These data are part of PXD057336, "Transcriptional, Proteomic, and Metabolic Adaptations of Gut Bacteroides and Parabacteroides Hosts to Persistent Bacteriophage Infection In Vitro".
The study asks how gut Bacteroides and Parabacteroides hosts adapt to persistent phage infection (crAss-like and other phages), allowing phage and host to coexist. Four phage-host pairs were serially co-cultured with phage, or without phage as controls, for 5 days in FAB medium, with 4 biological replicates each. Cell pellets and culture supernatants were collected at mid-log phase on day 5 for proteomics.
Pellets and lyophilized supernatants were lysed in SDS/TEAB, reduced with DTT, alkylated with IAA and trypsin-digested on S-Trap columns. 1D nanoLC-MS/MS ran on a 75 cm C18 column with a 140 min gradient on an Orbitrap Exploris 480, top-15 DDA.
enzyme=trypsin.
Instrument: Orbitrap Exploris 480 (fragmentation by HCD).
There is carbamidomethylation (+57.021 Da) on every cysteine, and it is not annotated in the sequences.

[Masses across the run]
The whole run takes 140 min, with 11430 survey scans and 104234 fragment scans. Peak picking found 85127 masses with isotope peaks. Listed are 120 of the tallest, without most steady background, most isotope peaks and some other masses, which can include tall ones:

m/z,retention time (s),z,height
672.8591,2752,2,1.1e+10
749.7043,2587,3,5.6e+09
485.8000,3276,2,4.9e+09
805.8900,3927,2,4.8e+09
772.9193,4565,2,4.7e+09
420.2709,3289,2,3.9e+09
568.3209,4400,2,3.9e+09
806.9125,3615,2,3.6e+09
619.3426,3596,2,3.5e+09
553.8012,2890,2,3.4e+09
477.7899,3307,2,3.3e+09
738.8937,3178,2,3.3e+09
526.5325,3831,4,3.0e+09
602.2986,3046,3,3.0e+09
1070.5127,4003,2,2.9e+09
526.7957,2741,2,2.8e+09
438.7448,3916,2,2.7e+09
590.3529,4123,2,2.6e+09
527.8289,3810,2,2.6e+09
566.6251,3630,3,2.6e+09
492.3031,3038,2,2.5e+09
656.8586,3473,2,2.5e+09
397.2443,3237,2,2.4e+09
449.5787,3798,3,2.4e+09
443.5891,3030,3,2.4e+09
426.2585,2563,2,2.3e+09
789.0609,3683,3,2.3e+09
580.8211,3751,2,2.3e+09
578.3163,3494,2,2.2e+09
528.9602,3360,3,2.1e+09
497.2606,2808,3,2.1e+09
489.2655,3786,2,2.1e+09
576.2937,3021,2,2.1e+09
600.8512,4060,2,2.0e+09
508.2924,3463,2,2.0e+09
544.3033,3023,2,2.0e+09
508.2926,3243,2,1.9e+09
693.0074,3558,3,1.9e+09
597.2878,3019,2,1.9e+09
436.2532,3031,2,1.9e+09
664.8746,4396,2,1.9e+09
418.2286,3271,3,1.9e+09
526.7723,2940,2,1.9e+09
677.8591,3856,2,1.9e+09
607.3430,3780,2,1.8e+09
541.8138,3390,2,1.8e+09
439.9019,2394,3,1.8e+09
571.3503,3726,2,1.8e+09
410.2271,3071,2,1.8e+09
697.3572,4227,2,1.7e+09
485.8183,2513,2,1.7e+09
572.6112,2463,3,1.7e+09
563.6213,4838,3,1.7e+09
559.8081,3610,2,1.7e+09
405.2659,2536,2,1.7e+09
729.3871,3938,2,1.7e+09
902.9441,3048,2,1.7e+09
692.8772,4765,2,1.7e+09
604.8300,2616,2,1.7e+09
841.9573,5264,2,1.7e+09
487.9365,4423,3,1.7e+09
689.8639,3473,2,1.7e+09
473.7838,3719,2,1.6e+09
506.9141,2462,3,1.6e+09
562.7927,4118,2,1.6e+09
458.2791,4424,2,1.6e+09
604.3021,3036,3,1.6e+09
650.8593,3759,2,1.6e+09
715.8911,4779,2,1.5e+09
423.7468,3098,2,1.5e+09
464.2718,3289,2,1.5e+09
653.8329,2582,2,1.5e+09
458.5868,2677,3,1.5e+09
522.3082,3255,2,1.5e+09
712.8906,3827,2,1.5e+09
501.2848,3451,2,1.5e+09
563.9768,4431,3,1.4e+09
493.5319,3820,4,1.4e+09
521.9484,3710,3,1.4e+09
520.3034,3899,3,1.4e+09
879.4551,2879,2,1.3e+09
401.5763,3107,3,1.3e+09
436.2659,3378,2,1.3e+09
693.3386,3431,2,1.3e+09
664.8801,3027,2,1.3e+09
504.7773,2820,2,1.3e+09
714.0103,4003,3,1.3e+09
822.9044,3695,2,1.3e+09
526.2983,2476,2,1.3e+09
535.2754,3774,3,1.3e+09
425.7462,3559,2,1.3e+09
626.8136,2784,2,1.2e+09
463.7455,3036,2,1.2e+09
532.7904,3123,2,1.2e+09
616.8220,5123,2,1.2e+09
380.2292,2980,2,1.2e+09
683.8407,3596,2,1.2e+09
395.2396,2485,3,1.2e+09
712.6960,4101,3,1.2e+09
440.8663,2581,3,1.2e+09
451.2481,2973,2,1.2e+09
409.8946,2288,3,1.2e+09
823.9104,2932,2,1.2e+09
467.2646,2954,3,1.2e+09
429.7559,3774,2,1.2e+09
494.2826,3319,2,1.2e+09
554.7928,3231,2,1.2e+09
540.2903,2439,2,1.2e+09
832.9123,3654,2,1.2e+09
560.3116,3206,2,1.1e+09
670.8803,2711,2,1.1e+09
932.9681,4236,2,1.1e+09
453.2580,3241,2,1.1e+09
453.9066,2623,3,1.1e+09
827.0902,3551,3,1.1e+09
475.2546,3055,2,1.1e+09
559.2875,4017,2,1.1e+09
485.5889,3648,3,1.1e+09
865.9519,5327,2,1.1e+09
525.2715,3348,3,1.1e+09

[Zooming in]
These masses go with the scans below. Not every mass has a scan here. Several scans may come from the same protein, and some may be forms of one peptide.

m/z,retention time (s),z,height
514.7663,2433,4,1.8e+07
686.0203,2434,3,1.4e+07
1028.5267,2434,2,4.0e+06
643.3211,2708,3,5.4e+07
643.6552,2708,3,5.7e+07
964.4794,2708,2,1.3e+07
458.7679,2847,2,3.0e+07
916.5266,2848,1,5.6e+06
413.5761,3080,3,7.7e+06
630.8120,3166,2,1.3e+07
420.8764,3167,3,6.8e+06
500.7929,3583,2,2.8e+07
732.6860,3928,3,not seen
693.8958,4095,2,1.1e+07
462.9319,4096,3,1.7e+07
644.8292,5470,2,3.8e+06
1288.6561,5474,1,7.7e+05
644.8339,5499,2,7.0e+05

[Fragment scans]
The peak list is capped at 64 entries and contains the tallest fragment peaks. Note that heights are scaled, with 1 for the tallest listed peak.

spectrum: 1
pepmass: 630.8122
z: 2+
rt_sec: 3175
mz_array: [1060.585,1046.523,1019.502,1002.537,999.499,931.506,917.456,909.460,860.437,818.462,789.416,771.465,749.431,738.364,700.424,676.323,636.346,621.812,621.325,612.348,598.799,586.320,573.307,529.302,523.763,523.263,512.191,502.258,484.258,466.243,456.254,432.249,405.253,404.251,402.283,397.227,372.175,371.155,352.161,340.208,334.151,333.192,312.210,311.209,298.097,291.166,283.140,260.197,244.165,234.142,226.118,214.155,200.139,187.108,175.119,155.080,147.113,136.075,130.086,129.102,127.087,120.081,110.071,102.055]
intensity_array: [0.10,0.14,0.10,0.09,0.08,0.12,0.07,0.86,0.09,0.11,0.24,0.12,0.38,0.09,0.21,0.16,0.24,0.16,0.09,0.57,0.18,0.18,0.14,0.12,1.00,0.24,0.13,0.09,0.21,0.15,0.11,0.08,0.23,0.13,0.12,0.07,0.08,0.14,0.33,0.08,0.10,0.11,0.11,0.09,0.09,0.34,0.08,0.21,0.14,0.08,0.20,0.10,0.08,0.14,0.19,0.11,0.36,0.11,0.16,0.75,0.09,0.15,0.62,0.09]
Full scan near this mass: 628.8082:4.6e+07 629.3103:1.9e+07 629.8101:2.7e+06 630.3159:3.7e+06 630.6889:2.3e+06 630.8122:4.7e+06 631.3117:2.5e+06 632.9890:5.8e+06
Marked peaks: {"110.071": "imm H", "136.075": "imm Y", "175.119": "y1", "187.108": "a2", "334.151": "b3-H2O", "352.161": "b3", "512.191": "b4", "523.263": "y4", "523.763": "y8(2+)", "636.346": "y5", "738.364": "b6", "749.431": "y6", "909.460": "y7", "1046.523": "y8"}
Peptide: DVHCLLYQGR
Conf.: 99%

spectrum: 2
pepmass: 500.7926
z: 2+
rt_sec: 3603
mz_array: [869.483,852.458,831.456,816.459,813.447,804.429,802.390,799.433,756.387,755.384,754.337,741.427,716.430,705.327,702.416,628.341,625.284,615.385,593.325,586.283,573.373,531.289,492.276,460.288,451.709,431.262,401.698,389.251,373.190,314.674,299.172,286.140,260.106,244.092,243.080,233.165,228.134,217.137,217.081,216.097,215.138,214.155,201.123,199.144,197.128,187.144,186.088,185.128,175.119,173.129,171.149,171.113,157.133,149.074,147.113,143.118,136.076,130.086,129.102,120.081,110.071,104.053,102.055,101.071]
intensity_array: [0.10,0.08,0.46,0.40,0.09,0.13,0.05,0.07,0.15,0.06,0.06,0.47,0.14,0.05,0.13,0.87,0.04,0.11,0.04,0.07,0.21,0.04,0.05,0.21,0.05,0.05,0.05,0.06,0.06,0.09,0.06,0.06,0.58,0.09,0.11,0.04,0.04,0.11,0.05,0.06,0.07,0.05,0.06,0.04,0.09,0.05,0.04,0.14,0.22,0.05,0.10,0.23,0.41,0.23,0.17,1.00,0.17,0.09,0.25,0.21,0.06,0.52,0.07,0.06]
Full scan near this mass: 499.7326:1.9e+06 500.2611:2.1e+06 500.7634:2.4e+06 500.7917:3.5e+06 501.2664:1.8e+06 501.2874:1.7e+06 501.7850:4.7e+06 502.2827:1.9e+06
Marked peaks: {"102.055": "imm E", "157.133": "a2", "175.119": "y1", "185.128": "b2", "299.172": "b3", "389.251": "y3", "460.288": "y4", "492.276": "prec-NH3(2+)", "573.373": "y5", "702.416": "y6", "799.433": "y7-NH3", "816.459": "y7"}
Peptide: ALNELATLR
Conf.: 99%
Probably co-isolated: MQLPNIER (2+), giving b2 260.106, b3 373.190, y4 531.289, y5 628.341, y6 741.427, y7 869.483

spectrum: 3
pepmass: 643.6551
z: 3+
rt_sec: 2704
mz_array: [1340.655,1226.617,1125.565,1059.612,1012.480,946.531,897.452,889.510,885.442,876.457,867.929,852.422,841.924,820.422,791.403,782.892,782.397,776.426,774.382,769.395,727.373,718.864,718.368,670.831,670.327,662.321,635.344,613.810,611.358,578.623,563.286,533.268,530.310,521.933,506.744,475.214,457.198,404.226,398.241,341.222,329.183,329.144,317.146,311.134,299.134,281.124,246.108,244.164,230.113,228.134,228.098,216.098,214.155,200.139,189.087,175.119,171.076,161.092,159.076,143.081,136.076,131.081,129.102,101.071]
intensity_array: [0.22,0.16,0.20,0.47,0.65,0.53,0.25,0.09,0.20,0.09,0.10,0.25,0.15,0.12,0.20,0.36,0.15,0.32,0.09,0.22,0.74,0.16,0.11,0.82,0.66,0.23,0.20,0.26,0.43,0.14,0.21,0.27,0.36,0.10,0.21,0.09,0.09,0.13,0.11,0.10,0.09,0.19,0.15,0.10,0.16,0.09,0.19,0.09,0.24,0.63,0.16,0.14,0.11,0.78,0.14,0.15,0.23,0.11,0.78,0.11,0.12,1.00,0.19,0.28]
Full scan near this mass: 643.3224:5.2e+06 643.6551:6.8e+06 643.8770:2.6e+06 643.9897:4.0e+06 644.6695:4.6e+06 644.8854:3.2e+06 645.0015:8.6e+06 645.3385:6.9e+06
Marked peaks: {"101.071": "imm Q", "131.081": "a2", "159.076": "b2", "161.092": "int(ST-CO)", "171.076": "int(ST-H2O)", "175.119": "y1", "189.087": "int(ST)", "200.139": "int(IN-CO)", "216.098": "int(NT)", "228.098": "b3-H2O", "228.134": "int(IN)", "230.113": "int(TQ)", "246.108": "b3", "299.134": "int(STQ-H2O)", "317.146": "int(STQ)", "329.144": "b4-H2O", "329.183": "int(INT)", "404.226": "y3", "475.214": "b5", "506.744": "y8(2+)", "533.268": "y4", "563.286": "y9(2+)", "613.810": "y10(2+)", "662.321": "y11-NH3(2+)", "670.327": "y5", "670.831": "y11(2+)", "718.368": "y12-H2O(2+)", "718.864": "y12-NH3(2+)", "727.373": "y12(2+)", "769.395": "y6", "782.397": "y13-H2O(2+)", "782.892": "y13-NH3(2+)", "791.403": "y13(2+)", "841.924": "y14(2+)", "885.442": "y15(2+)", "897.452": "y7", "1012.480": "y8", "1125.565": "y9", "1226.617": "y10", "1340.655": "y11"}
Peptide: SASTQINTIDQVHEQTR isolated at M+1
Conf.: 99%

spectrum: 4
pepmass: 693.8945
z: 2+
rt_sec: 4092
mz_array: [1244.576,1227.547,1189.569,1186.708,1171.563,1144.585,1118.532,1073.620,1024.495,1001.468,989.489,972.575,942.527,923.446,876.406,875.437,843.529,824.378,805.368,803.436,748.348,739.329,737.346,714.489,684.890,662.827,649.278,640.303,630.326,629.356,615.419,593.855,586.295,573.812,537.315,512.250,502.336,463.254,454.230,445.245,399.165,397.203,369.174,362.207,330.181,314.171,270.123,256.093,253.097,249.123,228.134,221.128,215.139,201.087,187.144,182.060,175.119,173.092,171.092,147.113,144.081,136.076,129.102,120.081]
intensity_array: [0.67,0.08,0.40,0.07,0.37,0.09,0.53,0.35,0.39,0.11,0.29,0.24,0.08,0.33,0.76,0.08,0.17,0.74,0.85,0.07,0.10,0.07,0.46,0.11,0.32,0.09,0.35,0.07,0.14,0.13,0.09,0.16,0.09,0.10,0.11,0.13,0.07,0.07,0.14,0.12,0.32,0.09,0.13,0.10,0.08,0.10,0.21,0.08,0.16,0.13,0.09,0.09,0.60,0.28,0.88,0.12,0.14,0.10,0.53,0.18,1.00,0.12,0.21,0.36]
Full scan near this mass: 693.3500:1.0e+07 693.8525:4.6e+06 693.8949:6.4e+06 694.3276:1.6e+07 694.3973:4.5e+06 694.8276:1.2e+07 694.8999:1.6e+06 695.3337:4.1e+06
Marked peaks: {"129.102": "y1-H2O", "147.113": "y1", "173.092": "a2", "201.087": "b2", "314.171": "b3", "502.336": "y4", "537.315": "y9(2+)", "593.855": "y10(2+)", "615.419": "y5", "684.890": "prec-H2O(2+)", "714.489": "y6", "843.529": "y7", "972.575": "y8", "1073.620": "y9", "1186.708": "y10"}
Peptide: EALTEEVLNKIK
Conf.: 99%
Probably co-isolated: TLFTVSPADGSYK (2+), giving b2 215.139, b3 362.207, y4 454.230, b4 463.254, y7 737.346, y8 824.378, y9 923.446, b10 989.489, y10 1024.495, y11 1171.563

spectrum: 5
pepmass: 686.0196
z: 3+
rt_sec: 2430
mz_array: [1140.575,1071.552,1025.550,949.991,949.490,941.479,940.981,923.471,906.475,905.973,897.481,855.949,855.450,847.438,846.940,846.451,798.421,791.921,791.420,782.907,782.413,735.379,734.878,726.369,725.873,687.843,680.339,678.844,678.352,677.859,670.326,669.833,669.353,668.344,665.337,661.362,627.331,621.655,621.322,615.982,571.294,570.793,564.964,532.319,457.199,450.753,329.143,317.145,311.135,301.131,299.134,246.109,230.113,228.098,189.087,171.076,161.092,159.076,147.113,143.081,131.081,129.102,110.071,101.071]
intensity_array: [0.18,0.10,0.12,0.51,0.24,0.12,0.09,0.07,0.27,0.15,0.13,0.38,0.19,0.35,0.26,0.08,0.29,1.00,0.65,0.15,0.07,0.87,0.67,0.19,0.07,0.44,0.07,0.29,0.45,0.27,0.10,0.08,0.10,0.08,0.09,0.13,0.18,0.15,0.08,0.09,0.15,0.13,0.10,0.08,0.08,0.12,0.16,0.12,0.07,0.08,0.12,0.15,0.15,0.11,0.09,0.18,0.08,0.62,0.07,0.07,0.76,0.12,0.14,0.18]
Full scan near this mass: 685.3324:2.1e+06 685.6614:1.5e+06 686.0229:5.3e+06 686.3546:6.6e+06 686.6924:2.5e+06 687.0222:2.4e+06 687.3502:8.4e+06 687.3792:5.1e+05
Marked peaks: {"101.071": "imm Q", "110.071": "imm H", "129.102": "y1-H2O", "131.081": "a2", "147.113": "y1", "159.076": "b2", "161.092": "int(ST-CO)", "171.076": "int(ST-H2O)", "189.087": "int(ST)", "228.098": "b3-H2O", "230.113": "int(TQ)", "246.109": "b3", "299.134": "int(STQ-H2O)", "317.145": "int(STQ)", "329.143": "b4-H2O", "457.199": "b5-H2O", "532.319": "y4", "570.793": "y9(2+)", "571.294": "y9(2+) 13C", "627.331": "y10(2+)", "661.362": "y5", "677.859": "y11(2+)", "680.339": "prec-NH3(3+)", "725.873": "y12-H2O(2+)", "726.369": "y12-NH3(2+)", "734.878": "y12(2+)", "735.379": "y12(2+) 13C", "782.413": "y13-H2O(2+)", "782.907": "y13-NH3(2+)", "791.420": "y13(2+)", "791.921": "y13(2+) 13C", "798.421": "y6", "846.451": "y14-H2O(2+)", "846.940": "y14-NH3(2+)", "847.438": "y14-NH3(2+) 13C", "855.450": "y14(2+)", "855.949": "y14(2+) 13C", "897.481": "y7", "905.973": "y15(2+)", "906.475": "y15(2+) 13C", "940.981": "y16-NH3(2+)", "941.479": "y16-NH3(2+) 13C", "949.490": "y16(2+)", "949.991": "y16(2+) 13C", "1025.550": "y8", "1140.575": "y9"}
Peptide: SASTQINTIDQVHEQTRK
Conf.: 99%

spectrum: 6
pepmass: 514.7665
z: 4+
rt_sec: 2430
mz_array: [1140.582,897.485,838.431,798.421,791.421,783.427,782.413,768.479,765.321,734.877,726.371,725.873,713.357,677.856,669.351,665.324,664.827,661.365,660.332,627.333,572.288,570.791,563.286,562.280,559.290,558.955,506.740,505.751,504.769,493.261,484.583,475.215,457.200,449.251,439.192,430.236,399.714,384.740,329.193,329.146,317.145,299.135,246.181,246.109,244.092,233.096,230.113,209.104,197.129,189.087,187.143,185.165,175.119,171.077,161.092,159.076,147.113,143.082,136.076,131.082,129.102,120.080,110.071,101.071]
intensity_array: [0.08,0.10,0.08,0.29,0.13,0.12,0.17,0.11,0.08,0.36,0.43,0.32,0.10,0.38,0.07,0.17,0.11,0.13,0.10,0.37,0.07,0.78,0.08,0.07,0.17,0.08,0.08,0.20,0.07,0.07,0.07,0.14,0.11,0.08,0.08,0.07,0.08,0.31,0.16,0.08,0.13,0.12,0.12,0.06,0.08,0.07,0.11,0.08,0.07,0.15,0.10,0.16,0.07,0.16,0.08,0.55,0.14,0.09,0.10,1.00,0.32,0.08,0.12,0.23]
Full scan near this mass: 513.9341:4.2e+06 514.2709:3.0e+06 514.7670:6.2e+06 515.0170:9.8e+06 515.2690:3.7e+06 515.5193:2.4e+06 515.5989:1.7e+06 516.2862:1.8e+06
Same neutral mass as scan 5, in a different charge state and at about the same time. The peaks in common include that scan's y6, y7, y9, y9(2+), y10(2+), y11(2+), y12(2+) and y13(2+).
Marked peaks: {"101.071": "imm Q", "110.071": "imm H", "129.102": "y1-H2O", "131.082": "a2", "147.113": "y1", "159.076": "b2", "161.092": "int(ST-CO)", "171.077": "int(ST-H2O)", "189.087": "int(ST)", "230.113": "int(TQ)", "244.092": "int(DQ)", "246.109": "b3", "299.135": "int(STQ-H2O)", "317.145": "int(STQ)", "329.146": "b4-H2O", "399.714": "y6(2+)", "449.251": "y7(2+)", "457.200": "b5-H2O", "475.215": "b5", "504.769": "y8-NH3(2+)", "562.280": "y9-NH3(2+)", "570.791": "y9(2+)", "627.333": "y10(2+)", "661.365": "y5", "669.351": "y11-NH3(2+)", "677.856": "y11(2+)", "725.873": "y12-H2O(2+)", "726.371": "y12-NH3(2+)", "734.877": "y12(2+)", "782.413": "y13-H2O(2+)", "791.421": "y13(2+)", "798.421": "y6", "897.485": "y7", "1140.582": "y9"}
Peptide: SASTQINTIDQVHEQTRK
Conf.: 99%

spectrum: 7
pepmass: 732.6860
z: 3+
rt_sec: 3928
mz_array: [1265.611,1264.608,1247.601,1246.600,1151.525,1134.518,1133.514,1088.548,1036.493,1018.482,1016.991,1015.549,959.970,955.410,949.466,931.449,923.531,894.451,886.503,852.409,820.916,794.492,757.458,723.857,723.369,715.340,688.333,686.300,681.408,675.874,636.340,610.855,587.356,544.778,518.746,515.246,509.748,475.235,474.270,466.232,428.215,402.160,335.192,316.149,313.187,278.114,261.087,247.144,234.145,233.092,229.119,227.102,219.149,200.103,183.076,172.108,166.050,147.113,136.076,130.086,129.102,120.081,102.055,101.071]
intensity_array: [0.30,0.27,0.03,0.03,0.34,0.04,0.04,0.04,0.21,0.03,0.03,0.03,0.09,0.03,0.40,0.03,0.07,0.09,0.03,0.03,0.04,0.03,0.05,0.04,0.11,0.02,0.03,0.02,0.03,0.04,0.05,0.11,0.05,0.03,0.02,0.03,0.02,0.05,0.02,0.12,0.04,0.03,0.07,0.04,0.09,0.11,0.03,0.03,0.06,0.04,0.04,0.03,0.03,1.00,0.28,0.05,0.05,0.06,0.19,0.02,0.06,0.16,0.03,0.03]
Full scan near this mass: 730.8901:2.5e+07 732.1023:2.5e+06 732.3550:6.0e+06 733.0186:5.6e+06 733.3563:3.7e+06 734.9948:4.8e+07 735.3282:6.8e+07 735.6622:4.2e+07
Marked peaks: {"101.071": "imm Q", "102.055": "imm E", "120.081": "imm F", "129.102": "y1-H2O", "130.086": "y1-NH3", "136.076": "imm Y", "147.113": "y1", "261.087": "b2-NH3", "278.114": "b2", "474.270": "y4", "587.356": "y5", "757.458": "y7", "820.916": "y14(2+)", "886.503": "y8", "894.451": "y15(2+)", "955.410": "b7", "959.970": "y16(2+)", "1015.549": "y9", "1016.991": "y17(2+)"}
Peptide: YNMFNREPEEEGILQQAK
Conf.: 99%

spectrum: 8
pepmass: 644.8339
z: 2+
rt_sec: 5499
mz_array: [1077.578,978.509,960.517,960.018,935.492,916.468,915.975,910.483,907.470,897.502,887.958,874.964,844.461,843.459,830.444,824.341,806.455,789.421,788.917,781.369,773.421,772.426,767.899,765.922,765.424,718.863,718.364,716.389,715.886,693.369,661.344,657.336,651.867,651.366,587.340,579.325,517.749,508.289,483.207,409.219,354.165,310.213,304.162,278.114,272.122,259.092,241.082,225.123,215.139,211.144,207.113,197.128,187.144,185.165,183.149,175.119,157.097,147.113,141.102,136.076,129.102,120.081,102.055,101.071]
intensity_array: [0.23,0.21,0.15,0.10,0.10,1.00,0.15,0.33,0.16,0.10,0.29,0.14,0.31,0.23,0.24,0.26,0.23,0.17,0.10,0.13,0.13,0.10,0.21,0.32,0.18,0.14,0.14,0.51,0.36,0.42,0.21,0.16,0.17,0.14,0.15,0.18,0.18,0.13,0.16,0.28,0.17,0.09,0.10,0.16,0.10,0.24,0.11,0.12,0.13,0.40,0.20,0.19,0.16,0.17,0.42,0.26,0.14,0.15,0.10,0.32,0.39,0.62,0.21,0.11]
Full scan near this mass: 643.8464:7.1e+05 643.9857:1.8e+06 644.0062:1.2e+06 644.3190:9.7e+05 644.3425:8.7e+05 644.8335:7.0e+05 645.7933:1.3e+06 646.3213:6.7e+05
Marked peaks: {"101.071": "imm Q", "102.055": "imm E", "136.076": "imm Y", "175.119": "y1", "197.128": "a2", "207.113": "b2-H2O", "225.123": "b2", "354.165": "b3", "409.219": "y3", "483.207": "b4", "508.289": "y4", "579.325": "y5", "693.369": "y6", "781.369": "b7", "789.421": "y7-NH3", "806.455": "y7", "935.492": "y8"}
Peptide: (-17.03)-QIEELNAVYAR
Conf.: 90%

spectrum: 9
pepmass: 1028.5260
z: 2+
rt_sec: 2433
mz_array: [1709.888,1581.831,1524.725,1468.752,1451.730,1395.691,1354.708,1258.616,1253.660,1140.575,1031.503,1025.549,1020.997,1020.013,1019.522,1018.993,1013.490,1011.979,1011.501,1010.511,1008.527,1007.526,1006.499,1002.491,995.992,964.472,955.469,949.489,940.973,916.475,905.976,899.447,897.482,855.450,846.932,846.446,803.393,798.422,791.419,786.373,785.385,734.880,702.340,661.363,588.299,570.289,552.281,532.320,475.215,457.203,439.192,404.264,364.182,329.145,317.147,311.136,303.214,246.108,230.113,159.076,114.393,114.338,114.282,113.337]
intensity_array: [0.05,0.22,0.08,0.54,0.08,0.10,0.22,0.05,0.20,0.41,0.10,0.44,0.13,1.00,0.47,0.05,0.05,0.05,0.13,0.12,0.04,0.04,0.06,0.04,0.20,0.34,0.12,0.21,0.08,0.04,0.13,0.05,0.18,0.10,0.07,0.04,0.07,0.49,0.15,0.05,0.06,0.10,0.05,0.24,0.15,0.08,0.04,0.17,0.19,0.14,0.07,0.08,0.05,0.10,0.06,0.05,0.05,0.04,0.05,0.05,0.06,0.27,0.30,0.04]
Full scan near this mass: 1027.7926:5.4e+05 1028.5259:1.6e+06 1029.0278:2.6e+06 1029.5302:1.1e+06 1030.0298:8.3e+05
The same neutral mass as scan 5, in a different charge state and at about the same time. The peaks in common include scan 5's y7, y8, y9, y12(2+), y13(2+), y14(2+), y15(2+) and y16(2+).
Marked peaks: {"159.076": "b2", "230.113": "int(TQ)", "246.108": "b3", "303.214": "y2", "317.147": "int(STQ)", "329.145": "b4-H2O", "404.264": "y3", "457.203": "b5-H2O", "475.215": "b5", "532.320": "y4", "570.289": "b6-H2O", "588.299": "b6", "661.363": "y5", "702.340": "b7", "734.880": "y12(2+)", "785.385": "b8-H2O", "791.419": "y13(2+)", "798.422": "y6", "803.393": "b8", "846.446": "y14-H2O(2+)", "846.932": "y14-NH3(2+)", "855.450": "y14(2+)", "897.482": "y7", "899.447": "b9-NH3", "905.976": "y15(2+)", "916.475": "b9", "940.973": "y16-NH3(2+)", "949.489": "y16(2+)", "955.469": "b17(2+)", "1008.527": "y8-NH3", "1013.490": "b10-H2O", "1019.522": "prec-H2O(2+)", "1020.013": "prec-NH3(2+)", "1025.549": "y8", "1031.503": "b10", "1140.575": "y9", "1253.660": "y10", "1258.616": "b12", "1354.708": "y11", "1395.691": "b13", "1451.730": "y12-NH3", "1468.752": "y12", "1524.725": "b14", "1581.831": "y13", "1709.888": "y14"}
Peptide: SASTQINTIDQVHEQTRK
Conf.: 99%

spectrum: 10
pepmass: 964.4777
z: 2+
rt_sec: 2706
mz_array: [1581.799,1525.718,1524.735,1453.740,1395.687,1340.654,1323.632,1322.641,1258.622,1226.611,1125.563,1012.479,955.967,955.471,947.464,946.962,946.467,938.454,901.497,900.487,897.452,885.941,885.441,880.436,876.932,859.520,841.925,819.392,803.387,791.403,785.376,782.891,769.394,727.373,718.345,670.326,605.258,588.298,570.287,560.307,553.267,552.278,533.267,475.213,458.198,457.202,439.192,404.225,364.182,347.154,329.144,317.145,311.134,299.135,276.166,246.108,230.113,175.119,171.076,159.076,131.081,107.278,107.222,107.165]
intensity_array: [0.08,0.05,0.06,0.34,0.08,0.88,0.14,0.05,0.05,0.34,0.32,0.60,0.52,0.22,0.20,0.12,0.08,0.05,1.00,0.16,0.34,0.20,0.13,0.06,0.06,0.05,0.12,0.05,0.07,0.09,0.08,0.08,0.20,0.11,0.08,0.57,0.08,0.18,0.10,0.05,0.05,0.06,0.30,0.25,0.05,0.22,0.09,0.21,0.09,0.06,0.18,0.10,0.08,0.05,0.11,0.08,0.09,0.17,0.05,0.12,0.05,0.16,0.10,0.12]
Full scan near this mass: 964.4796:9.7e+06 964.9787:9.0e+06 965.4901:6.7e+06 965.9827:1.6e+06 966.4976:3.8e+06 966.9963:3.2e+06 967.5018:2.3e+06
Against scan 6, the neutral mass is about 128.10 Da lighter. The peaks in common include that scan's b2, b3 and b5. Shifted by that mass, divided by the ion's charge: scan 6's y5 to 533.267 (y4 here), y6 to 670.326 (y5 here), y7 to 769.394 (y6 here), y9 to 1012.479 (y8 here), y13(2+) to 727.373 (y12(2+) here).
Marked peaks: {"131.081": "a2", "159.076": "b2", "175.119": "y1", "230.113": "int(TQ)", "246.108": "b3", "276.166": "y2", "299.135": "int(STQ-H2O)", "317.145": "int(STQ)", "329.144": "b4-H2O", "347.154": "b4", "404.225": "y3", "457.202": "b5-H2O", "475.213": "b5", "533.267": "y4", "570.287": "b6-H2O", "588.298": "b6", "670.326": "y5", "727.373": "y12(2+)", "769.394": "y6", "782.891": "y13-NH3(2+)", "785.376": "b8-H2O", "791.403": "y13(2+)", "803.387": "b8", "841.925": "y14(2+)", "876.932": "y15-NH3(2+)", "885.441": "y15(2+)", "885.941": "y15(2+) 13C", "897.452": "y7", "955.471": "prec-H2O(2+)", "955.967": "prec-NH3(2+)", "1012.479": "y8", "1125.563": "y9", "1226.611": "y10", "1258.622": "b12", "1322.641": "y11-H2O", "1323.632": "y11-NH3", "1340.654": "y11", "1395.687": "b13", "1453.740": "y12", "1524.735": "b14", "1581.799": "y13"}
Peptide: SASTQINTIDQVHEQTR
Conf.: 99%

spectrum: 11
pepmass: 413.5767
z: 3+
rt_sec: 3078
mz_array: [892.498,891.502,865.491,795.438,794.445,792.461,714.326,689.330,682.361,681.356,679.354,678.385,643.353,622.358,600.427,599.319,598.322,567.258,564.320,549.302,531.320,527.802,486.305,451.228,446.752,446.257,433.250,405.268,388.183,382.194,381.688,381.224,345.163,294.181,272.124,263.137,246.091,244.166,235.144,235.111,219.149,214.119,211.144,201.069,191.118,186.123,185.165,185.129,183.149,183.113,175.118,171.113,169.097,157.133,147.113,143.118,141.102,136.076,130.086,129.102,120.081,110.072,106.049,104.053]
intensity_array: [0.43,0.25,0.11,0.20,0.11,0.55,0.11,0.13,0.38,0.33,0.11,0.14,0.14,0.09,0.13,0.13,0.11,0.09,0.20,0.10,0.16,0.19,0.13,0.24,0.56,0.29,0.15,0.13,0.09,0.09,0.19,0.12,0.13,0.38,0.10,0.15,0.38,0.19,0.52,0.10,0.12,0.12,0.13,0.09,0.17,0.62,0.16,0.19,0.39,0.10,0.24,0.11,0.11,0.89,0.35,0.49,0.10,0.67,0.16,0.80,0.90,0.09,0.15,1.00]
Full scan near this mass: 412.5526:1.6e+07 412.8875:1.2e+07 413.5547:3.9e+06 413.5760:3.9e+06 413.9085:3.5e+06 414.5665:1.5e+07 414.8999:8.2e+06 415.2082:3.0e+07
Marked peaks: {"129.102": "y1-H2O", "130.086": "y1-NH3", "136.076": "imm Y", "147.113": "y1", "157.133": "a2", "185.129": "b2", "244.166": "y2", "527.802": "y9(2+)", "622.358": "y5", "792.461": "y7"}
Peptide: AIYVGISKYPK
Conf.: 90%
Other candidates: ALYVGISKYPK, probability 10%
The sequence fits with Ile and with Leu.
Probably co-isolated: MNVPISGKDFK (3+), giving b2 246.091, y2 294.181, b3 345.163, y6 681.356, y7 794.445, y8 891.502

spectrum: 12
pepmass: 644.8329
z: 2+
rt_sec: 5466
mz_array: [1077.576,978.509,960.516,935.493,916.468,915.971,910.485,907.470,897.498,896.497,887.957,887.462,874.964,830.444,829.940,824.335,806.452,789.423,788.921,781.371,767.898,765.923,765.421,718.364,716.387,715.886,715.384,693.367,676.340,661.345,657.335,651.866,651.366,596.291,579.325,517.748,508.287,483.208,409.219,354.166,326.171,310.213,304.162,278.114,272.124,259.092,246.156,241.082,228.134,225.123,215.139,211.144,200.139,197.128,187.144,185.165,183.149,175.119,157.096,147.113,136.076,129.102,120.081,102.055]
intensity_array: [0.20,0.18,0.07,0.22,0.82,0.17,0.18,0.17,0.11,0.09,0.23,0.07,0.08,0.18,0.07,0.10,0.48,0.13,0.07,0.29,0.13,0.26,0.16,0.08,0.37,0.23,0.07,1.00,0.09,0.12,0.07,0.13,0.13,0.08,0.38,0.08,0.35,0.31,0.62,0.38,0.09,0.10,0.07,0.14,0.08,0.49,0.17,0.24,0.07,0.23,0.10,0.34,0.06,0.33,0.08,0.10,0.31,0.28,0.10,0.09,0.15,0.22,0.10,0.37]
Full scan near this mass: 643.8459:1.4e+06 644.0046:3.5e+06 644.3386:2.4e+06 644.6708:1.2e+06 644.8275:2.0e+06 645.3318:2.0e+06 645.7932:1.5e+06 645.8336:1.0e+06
The same precursor as scan 8. The peaks in common include that scan's b7, y1, y3, y4, y5, y6, y7 and y8.
Marked peaks: {"102.055": "imm E", "136.076": "imm Y", "175.119": "y1", "197.128": "a2", "200.139": "int(LN-CO)", "225.123": "b2", "228.134": "int(LN)", "241.082": "int(EE-H2O)", "246.156": "y2", "259.092": "int(EE)", "326.171": "a3", "354.166": "b3", "409.219": "y3", "483.208": "b4", "508.287": "y4", "579.325": "y5", "596.291": "b5", "676.340": "y6-NH3", "693.367": "y6", "781.371": "b7", "789.423": "y7-NH3", "806.452": "y7", "935.493": "y8"}
Peptide: (-17.03)-QIEELNAVYAR
Conf.: 99%

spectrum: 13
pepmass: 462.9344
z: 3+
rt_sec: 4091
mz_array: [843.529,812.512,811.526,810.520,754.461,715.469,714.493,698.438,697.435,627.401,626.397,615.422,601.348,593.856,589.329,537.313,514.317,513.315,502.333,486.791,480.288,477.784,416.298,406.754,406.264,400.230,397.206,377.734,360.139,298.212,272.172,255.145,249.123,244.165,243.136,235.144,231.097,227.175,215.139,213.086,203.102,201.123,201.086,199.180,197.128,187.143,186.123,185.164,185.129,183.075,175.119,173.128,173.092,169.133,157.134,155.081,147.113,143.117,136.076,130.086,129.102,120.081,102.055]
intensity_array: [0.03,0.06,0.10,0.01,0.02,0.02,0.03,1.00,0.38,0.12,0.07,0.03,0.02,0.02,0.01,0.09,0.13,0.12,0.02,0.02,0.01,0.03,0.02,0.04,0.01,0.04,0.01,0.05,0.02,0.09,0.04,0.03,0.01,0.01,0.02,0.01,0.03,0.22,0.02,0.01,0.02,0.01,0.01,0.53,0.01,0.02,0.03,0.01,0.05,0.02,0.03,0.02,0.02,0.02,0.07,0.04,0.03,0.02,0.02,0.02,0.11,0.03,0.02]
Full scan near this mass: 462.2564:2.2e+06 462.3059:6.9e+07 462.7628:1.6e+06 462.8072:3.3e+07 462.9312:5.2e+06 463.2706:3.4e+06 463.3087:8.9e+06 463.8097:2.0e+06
Same neutral mass as scan 4, in a different charge state and at about the same time. The peaks in common include that scan's b2, y1, y4, y5, y6, y7, y9(2+) and y10(2+).
Marked peaks: {"102.055": "a1", "129.102": "y1-H2O", "130.086": "y1-NH3", "147.113": "y1", "173.092": "a2", "183.075": "b2-H2O", "201.086": "b2", "397.206": "b4-H2O", "477.784": "y8-H2O(2+)", "486.791": "y8(2+)", "502.333": "y4", "537.313": "y9(2+)", "593.856": "y10(2+)", "615.422": "y5", "714.493": "y6", "843.529": "y7"}
Peptide: EALTEEVLNKIK
Conf.: 90%
Probably co-isolated: IIAILQPR (2+), giving y1 175.119, b2 227.175, y2 272.172, b3 298.212, y3 400.230, y4 513.315, y5 626.397, y6 697.435, y7 810.520

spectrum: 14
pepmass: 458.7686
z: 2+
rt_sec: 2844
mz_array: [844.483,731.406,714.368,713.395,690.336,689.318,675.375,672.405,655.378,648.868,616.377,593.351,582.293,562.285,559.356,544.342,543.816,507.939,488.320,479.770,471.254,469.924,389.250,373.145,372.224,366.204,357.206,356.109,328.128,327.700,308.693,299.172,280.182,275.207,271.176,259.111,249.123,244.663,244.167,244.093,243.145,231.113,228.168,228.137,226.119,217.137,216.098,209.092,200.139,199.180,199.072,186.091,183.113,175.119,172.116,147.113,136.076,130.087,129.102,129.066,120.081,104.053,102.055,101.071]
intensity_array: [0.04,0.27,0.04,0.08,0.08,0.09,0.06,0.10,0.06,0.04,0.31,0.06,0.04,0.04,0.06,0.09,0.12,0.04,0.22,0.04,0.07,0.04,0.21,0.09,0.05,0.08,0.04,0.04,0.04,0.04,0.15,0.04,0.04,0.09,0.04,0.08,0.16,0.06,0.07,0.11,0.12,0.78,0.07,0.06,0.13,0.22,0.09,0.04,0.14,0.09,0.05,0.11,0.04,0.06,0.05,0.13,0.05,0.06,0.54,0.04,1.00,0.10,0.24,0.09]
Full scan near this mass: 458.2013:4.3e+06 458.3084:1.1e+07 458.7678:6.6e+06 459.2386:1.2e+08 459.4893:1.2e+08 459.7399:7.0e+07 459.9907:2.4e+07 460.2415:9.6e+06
Marked peaks: {"101.071": "imm Q", "104.053": "imm M", "129.102": "y1-H2O", "130.087": "y1-NH3", "147.113": "y1", "217.137": "a2", "228.168": "y2-H2O", "357.206": "y3-NH3", "544.342": "y5", "655.378": "y6-NH3", "672.405": "y6"}
Peptide: MLQAVQVK
Conf.: 90%
Probably co-isolated: EFNEEVKNIDGAVNKK (4+), giving y2 275.207, y3 389.250, y4 488.320, y5 559.356, y6 616.377, y7 731.406, y8 844.483

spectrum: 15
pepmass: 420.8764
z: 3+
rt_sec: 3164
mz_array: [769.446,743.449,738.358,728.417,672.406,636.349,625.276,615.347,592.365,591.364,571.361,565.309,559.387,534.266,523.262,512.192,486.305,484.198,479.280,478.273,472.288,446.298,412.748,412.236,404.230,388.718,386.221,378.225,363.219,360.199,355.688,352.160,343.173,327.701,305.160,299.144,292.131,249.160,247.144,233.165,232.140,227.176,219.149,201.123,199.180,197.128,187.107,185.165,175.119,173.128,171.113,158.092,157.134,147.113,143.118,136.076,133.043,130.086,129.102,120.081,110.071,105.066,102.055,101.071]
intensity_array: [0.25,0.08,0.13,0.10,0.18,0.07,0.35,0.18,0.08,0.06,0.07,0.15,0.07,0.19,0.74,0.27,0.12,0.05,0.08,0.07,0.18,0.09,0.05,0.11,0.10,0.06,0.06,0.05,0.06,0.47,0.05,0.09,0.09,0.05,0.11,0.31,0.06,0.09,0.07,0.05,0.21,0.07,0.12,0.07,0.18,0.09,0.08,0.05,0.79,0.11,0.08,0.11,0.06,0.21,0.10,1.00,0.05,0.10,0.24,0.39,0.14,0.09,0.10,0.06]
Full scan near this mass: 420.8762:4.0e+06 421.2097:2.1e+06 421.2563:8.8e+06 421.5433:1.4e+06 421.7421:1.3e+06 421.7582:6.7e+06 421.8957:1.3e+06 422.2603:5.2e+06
The same neutral mass as scan 1, at another charge and at about the same time. The peaks in common include scan 1's b3, b4, b6, y1, y4 and y5.
Marked peaks: {"101.071": "imm Q", "110.071": "imm H", "133.043": "imm C(cam)", "136.076": "imm Y", "158.092": "y1-NH3", "175.119": "y1", "187.107": "a2", "199.180": "int(LL-CO)", "227.176": "int(LL)", "232.140": "y2", "292.131": "int(YQ)", "343.173": "y3-NH3", "352.160": "b3", "360.199": "y3", "484.198": "a4", "512.192": "b4", "523.262": "y4", "625.276": "b5", "636.349": "y5", "738.358": "b6"}
Peptide: DVHCLLYQGR
Conf.: 99%

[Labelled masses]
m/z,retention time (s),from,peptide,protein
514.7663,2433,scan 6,SASTQINTIDQVHEQTRK,gldL
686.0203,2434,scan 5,SASTQINTIDQVHEQTRK,gldL
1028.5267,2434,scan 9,SASTQINTIDQVHEQTRK,gldL
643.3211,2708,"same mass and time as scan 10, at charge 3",SASTQINTIDQVHEQTR,gldL
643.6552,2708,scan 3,SASTQINTIDQVHEQTR isolated at M+1,gldL
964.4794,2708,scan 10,SASTQINTIDQVHEQTR,gldL
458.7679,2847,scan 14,MLQAVQVK,gldL
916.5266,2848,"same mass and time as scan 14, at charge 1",MLQAVQVK,gldL
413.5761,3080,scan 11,AIYVGISKYPK,L-glyceraldehyde 3-phosphate reductase (A0A3E4KWL0)
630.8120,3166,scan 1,DVHCLLYQGR,L-glyceraldehyde 3-phosphate reductase (A0A3E4KWL0)
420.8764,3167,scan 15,DVHCLLYQGR,L-glyceraldehyde 3-phosphate reductase (A0A3E4KWL0)
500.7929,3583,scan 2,ALNELATLR,L-glyceraldehyde 3-phosphate reductase (A0A3E4KWL0)
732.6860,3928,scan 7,YNMFNREPEEEGILQQAK,L-glyceraldehyde 3-phosphate reductase (A0A3E4KWL0)
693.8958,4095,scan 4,EALTEEVLNKIK,L-glyceraldehyde 3-phosphate reductase (A0A3E4KWL0)
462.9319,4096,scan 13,EALTEEVLNKIK,L-glyceraldehyde 3-phosphate reductase (A0A3E4KWL0)
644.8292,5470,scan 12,(-17.03)-QIEELNAVYAR,gldL
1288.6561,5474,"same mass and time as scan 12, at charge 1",(-17.03)-QIEELNAVYAR,gldL
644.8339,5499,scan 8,(-17.03)-QIEELNAVYAR,gldL

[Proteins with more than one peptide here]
- Scans 1, 2, 4, 7, 11, 13 and 15: 5 peptides of L-glyceraldehyde 3-phosphate reductase (DWX27_13705, A0A3E4KWL0, Bacteroides intestinalis). These scans cover residues 166-176, 190-217 and 257-277 of its 335 residues.
- Scans 3, 5, 6, 8, 9, 10, 12 and 14: 4 peptides of Gliding motility protein GldL (gldL, A0A412Y7R4, Bacteroides intestinalis). These scans cover residues 197-214 and 218-236 of its 236 residues.